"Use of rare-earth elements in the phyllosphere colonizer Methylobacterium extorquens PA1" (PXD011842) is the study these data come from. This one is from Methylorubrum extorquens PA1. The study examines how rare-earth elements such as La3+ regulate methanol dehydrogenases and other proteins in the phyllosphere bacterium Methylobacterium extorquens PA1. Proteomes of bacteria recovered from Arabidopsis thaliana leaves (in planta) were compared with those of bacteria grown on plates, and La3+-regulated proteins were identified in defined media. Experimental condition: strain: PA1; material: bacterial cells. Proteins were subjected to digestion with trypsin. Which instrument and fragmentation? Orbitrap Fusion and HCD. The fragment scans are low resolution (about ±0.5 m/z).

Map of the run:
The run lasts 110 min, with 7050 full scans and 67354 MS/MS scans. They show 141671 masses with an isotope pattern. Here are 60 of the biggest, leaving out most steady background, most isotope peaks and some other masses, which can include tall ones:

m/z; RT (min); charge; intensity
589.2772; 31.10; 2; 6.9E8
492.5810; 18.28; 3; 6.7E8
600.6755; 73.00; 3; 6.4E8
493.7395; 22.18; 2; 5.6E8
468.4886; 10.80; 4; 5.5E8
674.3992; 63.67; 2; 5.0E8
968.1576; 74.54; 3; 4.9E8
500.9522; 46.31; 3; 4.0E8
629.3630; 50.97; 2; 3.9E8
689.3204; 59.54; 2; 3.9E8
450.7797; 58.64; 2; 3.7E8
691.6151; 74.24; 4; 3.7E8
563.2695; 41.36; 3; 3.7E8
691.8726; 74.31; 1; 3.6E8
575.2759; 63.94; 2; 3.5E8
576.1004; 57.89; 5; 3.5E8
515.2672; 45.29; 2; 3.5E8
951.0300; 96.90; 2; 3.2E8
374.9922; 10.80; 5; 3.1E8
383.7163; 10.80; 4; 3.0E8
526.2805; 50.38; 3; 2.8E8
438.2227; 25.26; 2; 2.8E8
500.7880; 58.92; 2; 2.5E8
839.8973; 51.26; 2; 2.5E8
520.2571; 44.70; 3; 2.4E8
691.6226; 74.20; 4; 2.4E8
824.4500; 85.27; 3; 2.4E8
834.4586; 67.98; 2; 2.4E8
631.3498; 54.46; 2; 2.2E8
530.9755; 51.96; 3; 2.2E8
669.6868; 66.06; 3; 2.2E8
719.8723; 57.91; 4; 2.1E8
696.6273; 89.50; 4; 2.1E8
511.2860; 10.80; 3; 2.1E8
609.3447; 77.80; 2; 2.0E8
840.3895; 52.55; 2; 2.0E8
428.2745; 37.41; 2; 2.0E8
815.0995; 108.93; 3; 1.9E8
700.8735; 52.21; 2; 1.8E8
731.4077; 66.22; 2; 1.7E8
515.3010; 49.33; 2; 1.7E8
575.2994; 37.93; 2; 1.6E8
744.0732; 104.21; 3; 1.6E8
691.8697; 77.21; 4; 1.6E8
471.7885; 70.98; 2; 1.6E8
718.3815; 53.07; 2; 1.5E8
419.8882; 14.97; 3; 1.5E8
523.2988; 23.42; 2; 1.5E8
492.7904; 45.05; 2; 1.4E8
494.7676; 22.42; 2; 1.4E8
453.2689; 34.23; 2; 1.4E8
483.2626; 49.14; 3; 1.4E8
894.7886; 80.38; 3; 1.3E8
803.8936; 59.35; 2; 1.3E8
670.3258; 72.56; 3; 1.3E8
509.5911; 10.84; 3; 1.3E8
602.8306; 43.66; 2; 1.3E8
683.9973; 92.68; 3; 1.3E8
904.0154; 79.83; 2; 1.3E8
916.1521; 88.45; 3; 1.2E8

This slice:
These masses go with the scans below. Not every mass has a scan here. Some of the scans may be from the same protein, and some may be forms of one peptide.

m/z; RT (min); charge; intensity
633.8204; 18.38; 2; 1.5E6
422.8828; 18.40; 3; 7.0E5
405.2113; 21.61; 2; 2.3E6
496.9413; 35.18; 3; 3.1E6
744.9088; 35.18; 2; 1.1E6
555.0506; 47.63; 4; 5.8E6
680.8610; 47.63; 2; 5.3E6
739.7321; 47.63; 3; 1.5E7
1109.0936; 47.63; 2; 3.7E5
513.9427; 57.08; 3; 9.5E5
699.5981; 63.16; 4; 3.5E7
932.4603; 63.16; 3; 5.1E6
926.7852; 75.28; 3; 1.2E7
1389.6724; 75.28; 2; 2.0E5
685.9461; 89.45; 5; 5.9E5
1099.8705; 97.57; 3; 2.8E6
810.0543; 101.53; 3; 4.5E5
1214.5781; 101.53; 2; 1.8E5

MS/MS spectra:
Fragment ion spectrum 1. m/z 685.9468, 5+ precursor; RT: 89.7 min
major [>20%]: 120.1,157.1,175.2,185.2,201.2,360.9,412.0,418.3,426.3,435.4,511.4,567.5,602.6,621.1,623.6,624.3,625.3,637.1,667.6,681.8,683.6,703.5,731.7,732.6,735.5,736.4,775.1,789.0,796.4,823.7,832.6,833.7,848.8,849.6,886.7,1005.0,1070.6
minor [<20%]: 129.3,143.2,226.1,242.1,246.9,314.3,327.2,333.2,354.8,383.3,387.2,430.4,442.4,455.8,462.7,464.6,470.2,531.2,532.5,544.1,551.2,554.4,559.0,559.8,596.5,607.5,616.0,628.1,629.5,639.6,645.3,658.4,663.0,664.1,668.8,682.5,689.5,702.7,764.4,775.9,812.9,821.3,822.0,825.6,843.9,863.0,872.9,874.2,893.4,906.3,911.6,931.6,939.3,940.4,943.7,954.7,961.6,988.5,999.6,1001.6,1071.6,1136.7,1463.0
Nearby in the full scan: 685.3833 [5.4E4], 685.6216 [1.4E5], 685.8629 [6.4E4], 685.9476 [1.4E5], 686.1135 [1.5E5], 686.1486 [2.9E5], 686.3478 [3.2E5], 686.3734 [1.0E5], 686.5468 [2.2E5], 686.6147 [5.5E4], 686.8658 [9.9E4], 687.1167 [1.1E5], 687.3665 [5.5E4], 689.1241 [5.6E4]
Best hit: ALEVAEEKEAMAQFGSADSGASLGDILGAAFNKK
Reliability: very strong, 99%
Source protein: 30S ribosomal protein S1 (rpsA, A0A1S1P200, Methylorubrum extorquens)
Annotation:
| m/z | ion |
|---|---|
| 157.1 | a2 |
| 120.1 | F immonium |
| 185.2 | b2 |
| 832.6 | y17++ |
| 823.7 | y17-H2O++ |
| 567.5 | y11++ |
| 637.1 | b12++ |
| 731.7 | y15++ |
| 735.5 | y7 |
| 848.8 | y8 |
| 1070.6 | b10 |
| 667.6 | y13++ |
| 943.7 | y9-H2O |
| 1071.6 | b10 isotope |
| 314.3 | b3 |
| 940.4 | y20++ |
| 607.5 | y5 |
| 911.6 | y19++ |
| 999.6 | b9 |
| 961.6 | y9 |

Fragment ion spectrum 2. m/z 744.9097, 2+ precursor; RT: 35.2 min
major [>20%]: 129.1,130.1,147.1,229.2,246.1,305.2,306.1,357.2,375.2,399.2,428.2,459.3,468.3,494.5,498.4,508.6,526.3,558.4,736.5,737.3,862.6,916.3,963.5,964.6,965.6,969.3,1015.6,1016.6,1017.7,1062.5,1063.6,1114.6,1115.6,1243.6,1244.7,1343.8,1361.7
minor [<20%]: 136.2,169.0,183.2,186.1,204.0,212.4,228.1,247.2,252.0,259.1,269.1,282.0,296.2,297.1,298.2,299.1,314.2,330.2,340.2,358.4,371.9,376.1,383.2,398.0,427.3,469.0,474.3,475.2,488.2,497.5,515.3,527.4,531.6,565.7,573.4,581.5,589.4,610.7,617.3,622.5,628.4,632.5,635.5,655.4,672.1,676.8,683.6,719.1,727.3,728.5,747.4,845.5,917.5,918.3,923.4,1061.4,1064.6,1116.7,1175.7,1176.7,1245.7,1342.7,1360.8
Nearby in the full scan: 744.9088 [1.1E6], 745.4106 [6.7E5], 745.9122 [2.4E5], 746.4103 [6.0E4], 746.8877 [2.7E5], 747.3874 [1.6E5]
Best hit: KGQIVTC[Carbamidomethyl]EVVEVK
Reliability: very strong, 99%
Source protein: 30S ribosomal protein S1 (rpsA, A0A1S1P200, Methylorubrum extorquens)
Annotation:
| m/z | ion |
|---|---|
| 129.1 | y1-H2O |
| 147.1 | y1 |
| 246.1 | y2 |
| 526.3 | b5 |
| 1114.6 | b10 |
| 1015.6 | b9 |
| 963.5 | y8 |
| 375.2 | y3 |
| 1115.6 | b10 isotope |
| 357.2 | y3-H2O |
| 1243.6 | b11 |
| 399.2 | a4 |
| 1062.5 | y9 |
| 229.2 | y2-NH3 |
| 862.6 | y7 |
| 169.0 | b2-NH3 |
| 297.1 | b3-NH3 |
| 1360.8 | y12 |
| 474.3 | y4 |
| 296.2 | b3-H2O |
| 427.3 | b4 |
| 1175.7 | y10 |
| 1342.7 | b12 |
| 527.4 | b5 isotope |
| 573.4 | y5 |
| 186.1 | b2 |
| 376.1 | y3 isotope |
| 845.5 | y7-NH3 |
| 314.2 | b3 |

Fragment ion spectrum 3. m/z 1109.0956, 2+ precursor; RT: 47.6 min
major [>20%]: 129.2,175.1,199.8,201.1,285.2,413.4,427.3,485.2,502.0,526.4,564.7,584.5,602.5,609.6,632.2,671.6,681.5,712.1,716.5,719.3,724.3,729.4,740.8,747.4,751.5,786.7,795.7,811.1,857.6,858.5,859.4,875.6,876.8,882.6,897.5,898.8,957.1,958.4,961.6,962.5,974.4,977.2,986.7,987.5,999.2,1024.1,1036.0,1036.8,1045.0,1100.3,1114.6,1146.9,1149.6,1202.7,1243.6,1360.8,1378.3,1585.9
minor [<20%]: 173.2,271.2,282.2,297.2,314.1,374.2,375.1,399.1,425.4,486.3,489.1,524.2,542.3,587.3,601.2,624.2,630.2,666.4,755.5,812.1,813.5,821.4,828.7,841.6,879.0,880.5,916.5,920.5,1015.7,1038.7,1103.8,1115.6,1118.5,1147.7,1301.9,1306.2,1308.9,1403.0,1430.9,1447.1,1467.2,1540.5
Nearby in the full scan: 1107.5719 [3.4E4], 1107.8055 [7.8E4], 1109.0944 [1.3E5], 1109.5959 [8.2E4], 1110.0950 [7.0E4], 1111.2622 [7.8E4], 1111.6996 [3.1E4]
Relative to scan 2, this peptide measures about 728.37 Da heavier. The peaks in common include that scan's b3, b4, b5, b9, b10 and b11. Moved by the same mass: that scan's y1 to 875.6 (y8 here), y4 to 1202.7 (y11 here), y5 to 1301.9 (y12 here).
Best hit: KGQIVTC[Carbamidomethyl]EVVEVKDSGLEVK
Reliability: very strong, 99%
Source protein: 30S ribosomal protein S1 (rpsA, A0A1S1P200, Methylorubrum extorquens)
Annotation:
| m/z | ion |
|---|---|
| 1100.3 | p-H2O++ |
| 632.2 | y6 |
| 1036.0 | b19++ or y19-H2O++ |
| 1045.0 | y19++ |
| 986.7 | b18++ |
| 875.6 | y8 |
| 427.3 | b4 |
| 1114.6 | b10 |
| 795.7 | y14++ |
| 747.4 | y7 |
| 729.4 | y7-H2O |
| 129.2 | y1-H2O |
| 1243.6 | b11 |
| 526.4 | b5 |
| 1585.9 | b14 |
| 1202.7 | y11 |
| 314.1 | b3 |
| 1301.9 | y12 |
| 1015.7 | b9 |
| 297.2 | b3-NH3 |
| 916.5 | b8 |
| 1115.6 | b10 isotope |
| 1430.9 | y13 |

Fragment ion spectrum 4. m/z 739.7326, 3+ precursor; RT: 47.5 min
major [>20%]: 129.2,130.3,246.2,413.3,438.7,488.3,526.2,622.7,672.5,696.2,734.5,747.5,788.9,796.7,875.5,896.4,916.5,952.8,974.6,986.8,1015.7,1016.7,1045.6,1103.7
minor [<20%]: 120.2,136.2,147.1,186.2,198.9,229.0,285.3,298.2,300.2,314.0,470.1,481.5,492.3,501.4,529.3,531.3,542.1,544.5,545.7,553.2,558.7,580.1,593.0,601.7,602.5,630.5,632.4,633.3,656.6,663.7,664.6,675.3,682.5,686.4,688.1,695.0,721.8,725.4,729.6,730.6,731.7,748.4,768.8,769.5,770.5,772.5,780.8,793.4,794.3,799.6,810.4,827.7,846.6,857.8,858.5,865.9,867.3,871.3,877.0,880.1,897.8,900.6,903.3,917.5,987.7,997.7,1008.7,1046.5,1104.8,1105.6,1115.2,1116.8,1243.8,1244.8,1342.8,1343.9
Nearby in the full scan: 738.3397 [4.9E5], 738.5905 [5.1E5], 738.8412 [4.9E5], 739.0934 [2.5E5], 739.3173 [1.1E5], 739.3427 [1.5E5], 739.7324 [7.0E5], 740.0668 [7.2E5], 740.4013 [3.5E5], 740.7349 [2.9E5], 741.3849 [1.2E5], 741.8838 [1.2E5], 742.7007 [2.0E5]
Same neutral mass as scan 3, in a different charge state and at about the same time. The peaks in common include that scan's b5, b8, b9, b11, b18++, y6, y7 and y8.
Best hit: KGQIVTC[Carbamidomethyl]EVVEVKDSGLEVK
Reliability: very strong, 99%
Source protein: 30S ribosomal protein S1 (rpsA, A0A1S1P200, Methylorubrum extorquens)
Annotation:
| m/z | ion |
|---|---|
| 129.2 | y1-H2O |
| 246.2 | y2 |
| 952.8 | y17++ |
| 896.4 | y16++ |
| 974.6 | y9 |
| 1015.7 | b9 |
| 916.5 | b8 |
| 986.8 | b18++ |
| 875.5 | y8 |
| 1103.7 | y10 |
| 622.7 | b11++ |
| 488.3 | y4 |
| 747.5 | y7 |
| 526.2 | b5 |
| 1243.8 | b11 |
| 858.5 | y8-NH3 |
| 917.5 | b8 isotope |
| 632.4 | y6 |
| 1244.8 | b11 isotope |
| 729.6 | y7-H2O |
| 846.6 | y15++ |
| 770.5 | b7-NH3 |
| 147.1 | y1 |
| 1104.8 | y10 isotope |
| 865.9 | b16++ |
| 997.7 | b9-H2O |
| 793.4 | b14++ |
| 769.5 | b7-H2O |
| 593.0 | y11-H2O++ |
| 1342.8 | b12 |
| 531.3 | y14+++ |
| 186.2 | b2 |

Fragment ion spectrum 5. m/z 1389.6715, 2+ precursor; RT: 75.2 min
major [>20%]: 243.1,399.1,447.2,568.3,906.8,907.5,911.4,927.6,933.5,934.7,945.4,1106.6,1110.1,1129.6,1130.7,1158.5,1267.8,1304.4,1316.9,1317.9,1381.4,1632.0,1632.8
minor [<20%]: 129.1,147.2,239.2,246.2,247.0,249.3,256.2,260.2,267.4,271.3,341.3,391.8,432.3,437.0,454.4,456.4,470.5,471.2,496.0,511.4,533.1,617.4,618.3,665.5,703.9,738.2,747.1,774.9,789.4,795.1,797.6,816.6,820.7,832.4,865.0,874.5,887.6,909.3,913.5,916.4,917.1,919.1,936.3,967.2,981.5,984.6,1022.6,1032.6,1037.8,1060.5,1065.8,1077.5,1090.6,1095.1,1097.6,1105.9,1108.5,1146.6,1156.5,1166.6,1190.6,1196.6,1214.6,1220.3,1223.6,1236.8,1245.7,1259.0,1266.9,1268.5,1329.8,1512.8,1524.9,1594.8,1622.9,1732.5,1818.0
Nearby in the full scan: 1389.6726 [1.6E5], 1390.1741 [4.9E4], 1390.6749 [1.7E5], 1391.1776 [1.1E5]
Best hit: [Gln->pyro-Glu]-QTLQNPWDAFAEKHPVGSEVEGEVK
Reliability: very strong, 99%
Source protein: 30S ribosomal protein S1 (rpsA, A0A1S1P200, Methylorubrum extorquens)
Annotation:
| m/z | ion |
|---|---|
| 906.8 | y17++ |
| 1129.6 | y11 |
| 1632.8 | b14-NH3 |
| 933.5 | y9 |
| 568.3 | b5 |
| 1130.7 | y11 isotope |
| 1156.5 | a10 |
| 432.3 | y4 |
| 454.4 | b4 |
| 1512.8 | b13 |
| 916.4 | y9-NH3 |
| 1166.6 | b10-H2O |
| 147.2 | y1 |
| 1032.6 | y10 |
| 665.5 | b6 |
| 129.1 | y1-H2O |
| 246.2 | y2 |
| 789.4 | y7 |
| 1594.8 | y15 |

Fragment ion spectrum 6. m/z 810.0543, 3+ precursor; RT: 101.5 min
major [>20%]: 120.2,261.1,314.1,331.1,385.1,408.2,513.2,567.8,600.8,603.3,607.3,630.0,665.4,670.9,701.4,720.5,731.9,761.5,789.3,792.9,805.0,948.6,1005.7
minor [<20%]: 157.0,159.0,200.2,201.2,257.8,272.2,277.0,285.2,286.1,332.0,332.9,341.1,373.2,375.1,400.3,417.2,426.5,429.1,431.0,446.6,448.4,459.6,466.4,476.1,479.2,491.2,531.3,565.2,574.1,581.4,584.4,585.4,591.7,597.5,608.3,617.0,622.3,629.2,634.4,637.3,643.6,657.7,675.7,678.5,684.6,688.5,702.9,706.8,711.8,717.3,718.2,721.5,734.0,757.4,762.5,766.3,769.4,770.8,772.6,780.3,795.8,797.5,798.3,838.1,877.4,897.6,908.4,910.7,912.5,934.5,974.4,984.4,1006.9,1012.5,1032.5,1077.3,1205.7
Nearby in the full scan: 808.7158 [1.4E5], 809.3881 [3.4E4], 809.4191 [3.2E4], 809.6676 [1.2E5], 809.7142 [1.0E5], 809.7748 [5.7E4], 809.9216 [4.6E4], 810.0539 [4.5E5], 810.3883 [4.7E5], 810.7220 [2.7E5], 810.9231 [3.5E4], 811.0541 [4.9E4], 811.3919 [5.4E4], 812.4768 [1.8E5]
Best hit: EAMAQFGSADSGASLGDILGAAFNK
Reliability: very strong, 99%
Source protein: 30S ribosomal protein S1 (rpsA, A0A1S1P200, Methylorubrum extorquens)
Annotation:
| m/z | ion |
|---|---|
| 607.3 | y6 |
| 1005.7 | y10 |
| 720.5 | y7 |
| 408.2 | y3 |
| 314.1 | b3-H2O |
| 385.1 | b4-H2O or b12+++ |
| 948.6 | y9 |
| 120.2 | F immonium |
| 261.1 | y2 |
| 1006.9 | y10 isotope |
| 717.3 | b7-H2O |
| 479.2 | y4 |
| 608.3 | y6 isotope |
| 531.3 | b5 |
| 678.5 | b6 |
| 1205.7 | y12 |
| 721.5 | y7 isotope |

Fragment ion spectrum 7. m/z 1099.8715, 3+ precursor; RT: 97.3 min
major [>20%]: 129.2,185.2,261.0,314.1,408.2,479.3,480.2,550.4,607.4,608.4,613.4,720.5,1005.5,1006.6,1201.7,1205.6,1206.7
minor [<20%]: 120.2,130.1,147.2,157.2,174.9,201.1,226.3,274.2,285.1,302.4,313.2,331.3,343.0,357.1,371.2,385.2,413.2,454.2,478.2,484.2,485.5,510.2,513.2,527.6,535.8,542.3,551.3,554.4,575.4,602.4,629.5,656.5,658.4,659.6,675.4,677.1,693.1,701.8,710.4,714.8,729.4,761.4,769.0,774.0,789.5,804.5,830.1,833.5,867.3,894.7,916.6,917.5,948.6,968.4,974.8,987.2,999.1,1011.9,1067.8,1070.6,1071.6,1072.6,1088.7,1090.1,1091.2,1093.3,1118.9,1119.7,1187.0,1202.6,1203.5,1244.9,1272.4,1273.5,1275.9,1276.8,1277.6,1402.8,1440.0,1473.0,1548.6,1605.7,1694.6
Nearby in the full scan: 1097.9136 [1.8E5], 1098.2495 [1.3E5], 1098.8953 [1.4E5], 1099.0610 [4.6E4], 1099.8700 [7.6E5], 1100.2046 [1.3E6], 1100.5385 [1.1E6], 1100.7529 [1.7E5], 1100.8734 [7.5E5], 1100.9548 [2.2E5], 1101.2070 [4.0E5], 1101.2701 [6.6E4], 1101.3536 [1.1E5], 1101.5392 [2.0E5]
Relative to scan 1, the neutral mass is about 128.10 Da lighter. The peaks in common include scan 1's b2, b3 and b10. Shifted by that mass: that scan's y5 to 479.3 (y4 here), y7 to 607.4 (y6 here), y8 to 720.5 (y7 here), y9 to 833.5 (y8 here).
Best hit: ALEVAEEKEAMAQFGSADSGASLGDILGAAFNK
Reliability: very strong, 99%
Source protein: 30S ribosomal protein S1 (rpsA, A0A1S1P200, Methylorubrum extorquens)
Annotation:
| m/z | ion |
|---|---|
| 607.4 | y6 |
| 1005.5 | y10 |
| 479.3 | y4 |
| 720.5 | y7 |
| 408.2 | y3 |
| 261.0 | y2 |
| 1205.6 | y12 |
| 185.2 | b2 |
| 608.4 | y6 isotope |
| 314.1 | b3 |
| 1006.6 | y10 isotope |
| 1206.7 | y12 isotope |
| 1201.7 | b11 |
| 480.2 | y4 isotope |
| 550.4 | y5 |
| 613.4 | b6 |
| 948.6 | y9 |
| 1070.6 | b10 |
| 385.2 | a4 |
| 1202.6 | b11 isotope |
| 833.5 | y8 |
| 484.2 | b5 |
| 120.2 | F immonium |
| 157.2 | a2 |
| 1071.6 | b10 isotope |
| 535.8 | b10++ |
| 413.2 | b4 |
| 1276.8 | y13 |
| 551.3 | y5 isotope |
| 1402.8 | y15-H2O |
| 147.2 | y1 |

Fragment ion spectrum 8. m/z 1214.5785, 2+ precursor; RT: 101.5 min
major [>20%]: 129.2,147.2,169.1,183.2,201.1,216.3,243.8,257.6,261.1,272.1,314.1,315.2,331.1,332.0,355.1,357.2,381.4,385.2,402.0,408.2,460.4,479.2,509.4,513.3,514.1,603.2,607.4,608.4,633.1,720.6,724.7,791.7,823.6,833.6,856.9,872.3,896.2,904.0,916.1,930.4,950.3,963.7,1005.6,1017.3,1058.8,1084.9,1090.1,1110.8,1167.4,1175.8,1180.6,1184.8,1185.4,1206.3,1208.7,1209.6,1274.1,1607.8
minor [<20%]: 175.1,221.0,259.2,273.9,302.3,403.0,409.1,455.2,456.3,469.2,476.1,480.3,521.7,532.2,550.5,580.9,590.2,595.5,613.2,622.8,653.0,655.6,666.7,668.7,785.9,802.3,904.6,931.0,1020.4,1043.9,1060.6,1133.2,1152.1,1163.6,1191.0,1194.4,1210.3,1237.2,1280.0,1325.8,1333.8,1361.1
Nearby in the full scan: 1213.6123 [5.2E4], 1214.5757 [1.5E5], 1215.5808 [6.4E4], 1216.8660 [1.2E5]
Same neutral mass as scan 6, at another charge and at about the same time. Recurring here: scan 6's y2, y3, y4, y6, y7 and y10.
Best hit: EAMAQFGSADSGASLGDILGAAFNK
Reliability: very strong, 99%
Source protein: 30S ribosomal protein S1 (rpsA, A0A1S1P200, Methylorubrum extorquens)
Annotation:
| m/z | ion |
|---|---|
| 479.2 | y4 |
| 261.1 | y2 |
| 720.6 | y7 |
| 607.4 | y6 |
| 408.2 | y3 |
| 129.2 | y1-H2O |
| 314.1 | b3-H2O |
| 513.3 | b5-H2O |
| 1005.6 | y10 |
| 332.0 | b3 |
| 183.2 | b2-H2O |
| 385.2 | b4-H2O |
| 833.6 | y8 |
| 201.1 | b2 |
| 147.2 | y1 |
| 550.5 | y5 |
| 1333.8 | y14 |
| 532.2 | y5-H2O |
| 480.3 | y4 isotope |

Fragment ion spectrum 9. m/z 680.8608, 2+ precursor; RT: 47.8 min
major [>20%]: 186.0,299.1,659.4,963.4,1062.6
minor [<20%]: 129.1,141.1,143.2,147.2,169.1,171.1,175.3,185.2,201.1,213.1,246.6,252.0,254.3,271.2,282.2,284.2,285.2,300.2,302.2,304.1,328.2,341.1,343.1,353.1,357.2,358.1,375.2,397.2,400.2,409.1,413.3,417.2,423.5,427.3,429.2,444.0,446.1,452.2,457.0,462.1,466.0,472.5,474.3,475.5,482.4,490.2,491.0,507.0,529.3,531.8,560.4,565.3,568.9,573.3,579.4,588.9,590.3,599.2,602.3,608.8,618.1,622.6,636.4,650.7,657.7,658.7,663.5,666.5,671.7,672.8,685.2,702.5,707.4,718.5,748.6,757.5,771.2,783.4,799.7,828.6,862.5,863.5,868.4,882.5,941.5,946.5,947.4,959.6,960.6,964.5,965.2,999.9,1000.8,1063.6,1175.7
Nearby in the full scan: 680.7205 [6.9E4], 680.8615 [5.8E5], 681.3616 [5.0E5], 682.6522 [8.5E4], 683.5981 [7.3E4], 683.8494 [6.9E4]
Relative to scan 2, the neutral mass is about 128.10 Da lighter. Recurring here: scan 2's y1, y3, y4, y5, y7, y8, y9 and y10. Shifted by that mass: that scan's b3 to 186.0 (b2 here), b4 to 299.1 (b3 here).
Best hit: GQIVTC[Carbamidomethyl]EVVEVK
Reliability: very strong, 99%
Source protein: 30S ribosomal protein S1 (rpsA, A0A1S1P200, Methylorubrum extorquens)
Annotation:
| m/z | ion |
|---|---|
| 186.0 | b2 |
| 963.4 | y8 |
| 299.1 | b3 |
| 1062.6 | y9 |
| 659.4 | b6 |
| 169.1 | b2-NH3 |
| 964.5 | y8 isotope |
| 129.1 | y1-H2O |
| 862.5 | y7 |
| 672.8 | p-NH3++ |
| 482.4 | b5-NH3 or y8++ |
| 1063.6 | y9 isotope |
| 357.2 | y3-H2O |
| 702.5 | y6 |
| 1175.7 | y10 |
| 474.3 | y4 |
| 863.5 | y7 isotope |
| 147.2 | y1 |
| 573.3 | y5 |
| 946.5 | y8-NH3 |
| 282.2 | b3-NH3 |
| 375.2 | y3 |
| 947.4 | y8-NH3 isotope |
| 271.2 | a3 |
| 358.1 | y3-H2O isotope |

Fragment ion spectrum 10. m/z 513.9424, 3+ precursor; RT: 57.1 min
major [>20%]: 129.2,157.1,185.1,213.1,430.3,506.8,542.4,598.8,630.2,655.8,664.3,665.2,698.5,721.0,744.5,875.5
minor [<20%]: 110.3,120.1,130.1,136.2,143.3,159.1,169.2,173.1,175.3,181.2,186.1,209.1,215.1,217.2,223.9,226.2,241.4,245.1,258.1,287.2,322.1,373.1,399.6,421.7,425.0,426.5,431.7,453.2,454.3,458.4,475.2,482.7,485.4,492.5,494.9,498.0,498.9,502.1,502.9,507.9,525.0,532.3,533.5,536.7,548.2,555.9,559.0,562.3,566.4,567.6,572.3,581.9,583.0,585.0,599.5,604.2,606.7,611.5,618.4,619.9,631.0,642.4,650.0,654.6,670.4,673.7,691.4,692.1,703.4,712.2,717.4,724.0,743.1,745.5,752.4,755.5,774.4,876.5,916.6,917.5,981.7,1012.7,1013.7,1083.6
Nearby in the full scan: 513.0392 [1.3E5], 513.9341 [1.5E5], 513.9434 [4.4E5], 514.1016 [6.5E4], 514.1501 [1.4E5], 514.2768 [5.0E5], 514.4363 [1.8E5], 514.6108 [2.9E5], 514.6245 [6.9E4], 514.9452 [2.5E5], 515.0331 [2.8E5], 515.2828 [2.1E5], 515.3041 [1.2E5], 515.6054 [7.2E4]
Best hit: VLMLAHMNAEALAR
Reliability: very strong, 99%
Source protein: Phosphoribosyl-AMP cyclohydrolase (hisI, A0A1S1P026, Methylorubrum extorquens)
Annotation:
| m/z | ion |
|---|---|
| 664.3 | y12++ |
| 185.1 | a2 |
| 506.8 | y9++ |
| 875.5 | y8 |
| 744.5 | y7 |
| 542.4 | y10++ |
| 721.0 | y13++ |
| 213.1 | b2 |
| 598.8 | y11++ |
| 430.3 | y4 |
| 876.5 | y8 isotope |
| 981.7 | b9 |
| 175.3 | y1 |
| 1012.7 | y9 |
| 555.9 | b10++ |
| 1083.6 | y10 |
| 1013.7 | y9 isotope |
| 373.1 | y7++ |
| 745.5 | y7 isotope |

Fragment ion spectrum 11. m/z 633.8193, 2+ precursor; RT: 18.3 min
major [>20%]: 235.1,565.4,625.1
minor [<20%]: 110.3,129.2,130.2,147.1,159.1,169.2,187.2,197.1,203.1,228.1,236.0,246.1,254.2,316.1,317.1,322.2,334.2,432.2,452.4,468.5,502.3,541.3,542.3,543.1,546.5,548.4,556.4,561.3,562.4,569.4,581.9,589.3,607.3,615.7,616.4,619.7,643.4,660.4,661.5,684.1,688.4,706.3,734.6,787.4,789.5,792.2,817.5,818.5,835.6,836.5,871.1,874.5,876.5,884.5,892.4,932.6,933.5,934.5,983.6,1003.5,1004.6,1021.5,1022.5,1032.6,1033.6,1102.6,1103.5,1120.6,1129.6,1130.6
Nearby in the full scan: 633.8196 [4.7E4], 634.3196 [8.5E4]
Relative to scan 5, this peptide measures about 1511.70 Da lighter. Shared peaks include that scan's y1, y2, y4, y9, y10 and y11.
Best hit: HPVGSEVEGEVK
Reliability: very strong, 99%
Source protein: 30S ribosomal protein S1 (rpsA, A0A1S1P200, Methylorubrum extorquens)
Annotation:
| m/z | ion |
|---|---|
| 625.1 | p-H2O++ |
| 235.1 | b2 |
| 565.4 | y11++ |
| 933.5 | y9 |
| 316.1 | b3-H2O |
| 1032.6 | y10 |
| 246.1 | y2 |
| 1003.5 | b10-H2O |
| 1129.6 | y11 |
| 934.5 | y9 isotope |
| 147.1 | y1 |
| 1033.6 | y10 isotope |
| 129.2 | y1-H2O |
| 432.2 | y4 |
| 835.6 | b8 |
| 1130.6 | y11 isotope |
| 1021.5 | b10 |
| 817.5 | b8-H2O |
| 1004.6 | b10-H2O isotope |
| 1102.6 | b11-H2O |
| 643.4 | y6-NH3 |
| 1120.6 | b11 |
| 561.3 | y5 |
| 660.4 | y6 |
| 876.5 | y8 |
| 1022.5 | b10 isotope |
| 1103.5 | b11-H2O isotope |
| 836.5 | b8 isotope |
| 818.5 | b8-H2O isotope |

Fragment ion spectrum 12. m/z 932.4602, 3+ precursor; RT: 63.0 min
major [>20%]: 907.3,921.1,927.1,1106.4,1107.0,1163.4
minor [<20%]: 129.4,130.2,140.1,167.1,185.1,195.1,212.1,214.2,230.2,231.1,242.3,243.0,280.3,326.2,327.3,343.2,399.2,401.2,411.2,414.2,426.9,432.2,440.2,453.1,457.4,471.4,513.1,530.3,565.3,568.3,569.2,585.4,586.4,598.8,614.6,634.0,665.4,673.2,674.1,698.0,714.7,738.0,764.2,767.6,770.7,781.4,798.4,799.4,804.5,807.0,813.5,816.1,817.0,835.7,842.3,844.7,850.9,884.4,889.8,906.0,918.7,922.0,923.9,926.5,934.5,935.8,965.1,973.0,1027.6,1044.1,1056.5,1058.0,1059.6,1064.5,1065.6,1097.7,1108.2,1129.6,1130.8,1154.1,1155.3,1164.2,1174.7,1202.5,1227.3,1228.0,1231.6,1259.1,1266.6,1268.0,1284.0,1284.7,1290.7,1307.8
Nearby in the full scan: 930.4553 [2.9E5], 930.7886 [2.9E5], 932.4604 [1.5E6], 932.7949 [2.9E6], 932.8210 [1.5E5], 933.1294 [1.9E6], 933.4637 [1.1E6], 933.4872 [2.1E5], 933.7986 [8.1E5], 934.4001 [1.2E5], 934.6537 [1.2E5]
Relative to scan 5, this peptide measures about 17.03 Da heavier. The peaks in common include scan 5's y4, y11 and y17++. Moved by the same mass: scan 5's b4 to 471.4, b5 to 585.4.
Best hit: QTLQNPWDAFAEKHPVGSEVEGEVK
Reliability: strong, 90%
Source protein: 30S ribosomal protein S1 (rpsA, A0A1S1P200, Methylorubrum extorquens)
Annotation:
| m/z | ion |
|---|---|
| 1106.4 | y20++ |
| 1163.4 | y21++ |
| 907.3 | y17++ |
| 1129.6 | y11 |
| 230.2 | b2 |
| 1130.8 | y11 isotope |
| 634.0 | y12++ |
| 568.3 | b5-NH3 |
| 343.2 | b3 |
| 1284.0 | y23++ |
| 585.4 | b5 |
| 432.2 | y4 |
| 698.0 | y13++ |
| 471.4 | b4 |
| 569.2 | b5-NH3 isotope |
| 1227.3 | y22++ |

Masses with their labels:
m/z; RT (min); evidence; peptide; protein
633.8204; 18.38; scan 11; HPVGSEVEGEVK; rpsA
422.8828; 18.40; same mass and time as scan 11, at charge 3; HPVGSEVEGEVK; rpsA
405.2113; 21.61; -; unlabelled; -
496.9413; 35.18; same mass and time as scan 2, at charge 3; KGQIVTC[Carbamidomethyl]EVVEVK; rpsA
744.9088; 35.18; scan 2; KGQIVTC[Carbamidomethyl]EVVEVK; rpsA
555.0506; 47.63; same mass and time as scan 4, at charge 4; KGQIVTC[Carbamidomethyl]EVVEVKDSGLEVK; rpsA
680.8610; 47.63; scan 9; GQIVTC[Carbamidomethyl]EVVEVK; rpsA
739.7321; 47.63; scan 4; KGQIVTC[Carbamidomethyl]EVVEVKDSGLEVK; rpsA
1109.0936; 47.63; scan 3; KGQIVTC[Carbamidomethyl]EVVEVKDSGLEVK; rpsA
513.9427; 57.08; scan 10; VLMLAHMNAEALAR; hisI
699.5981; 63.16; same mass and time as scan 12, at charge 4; QTLQNPWDAFAEKHPVGSEVEGEVK; rpsA
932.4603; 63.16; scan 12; QTLQNPWDAFAEKHPVGSEVEGEVK; rpsA
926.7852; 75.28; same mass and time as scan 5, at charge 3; [Gln->pyro-Glu]-QTLQNPWDAFAEKHPVGSEVEGEVK; rpsA
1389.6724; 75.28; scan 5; [Gln->pyro-Glu]-QTLQNPWDAFAEKHPVGSEVEGEVK; rpsA
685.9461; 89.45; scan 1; ALEVAEEKEAMAQFGSADSGASLGDILGAAFNKK; rpsA
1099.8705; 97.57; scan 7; ALEVAEEKEAMAQFGSADSGASLGDILGAAFNK; rpsA
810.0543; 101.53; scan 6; EAMAQFGSADSGASLGDILGAAFNK; rpsA
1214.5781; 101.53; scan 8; EAMAQFGSADSGASLGDILGAAFNK; rpsA

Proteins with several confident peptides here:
- Scans 1, 2, 3, 4, 5, 6, 7, 8, 9, 11 and 12: 8 peptides of 30S ribosomal protein S1 (rpsA, A0A1S1P200, Methylorubrum extorquens). These scans cover residues 358-382, 459-478 and 531-564 of its 570 residues.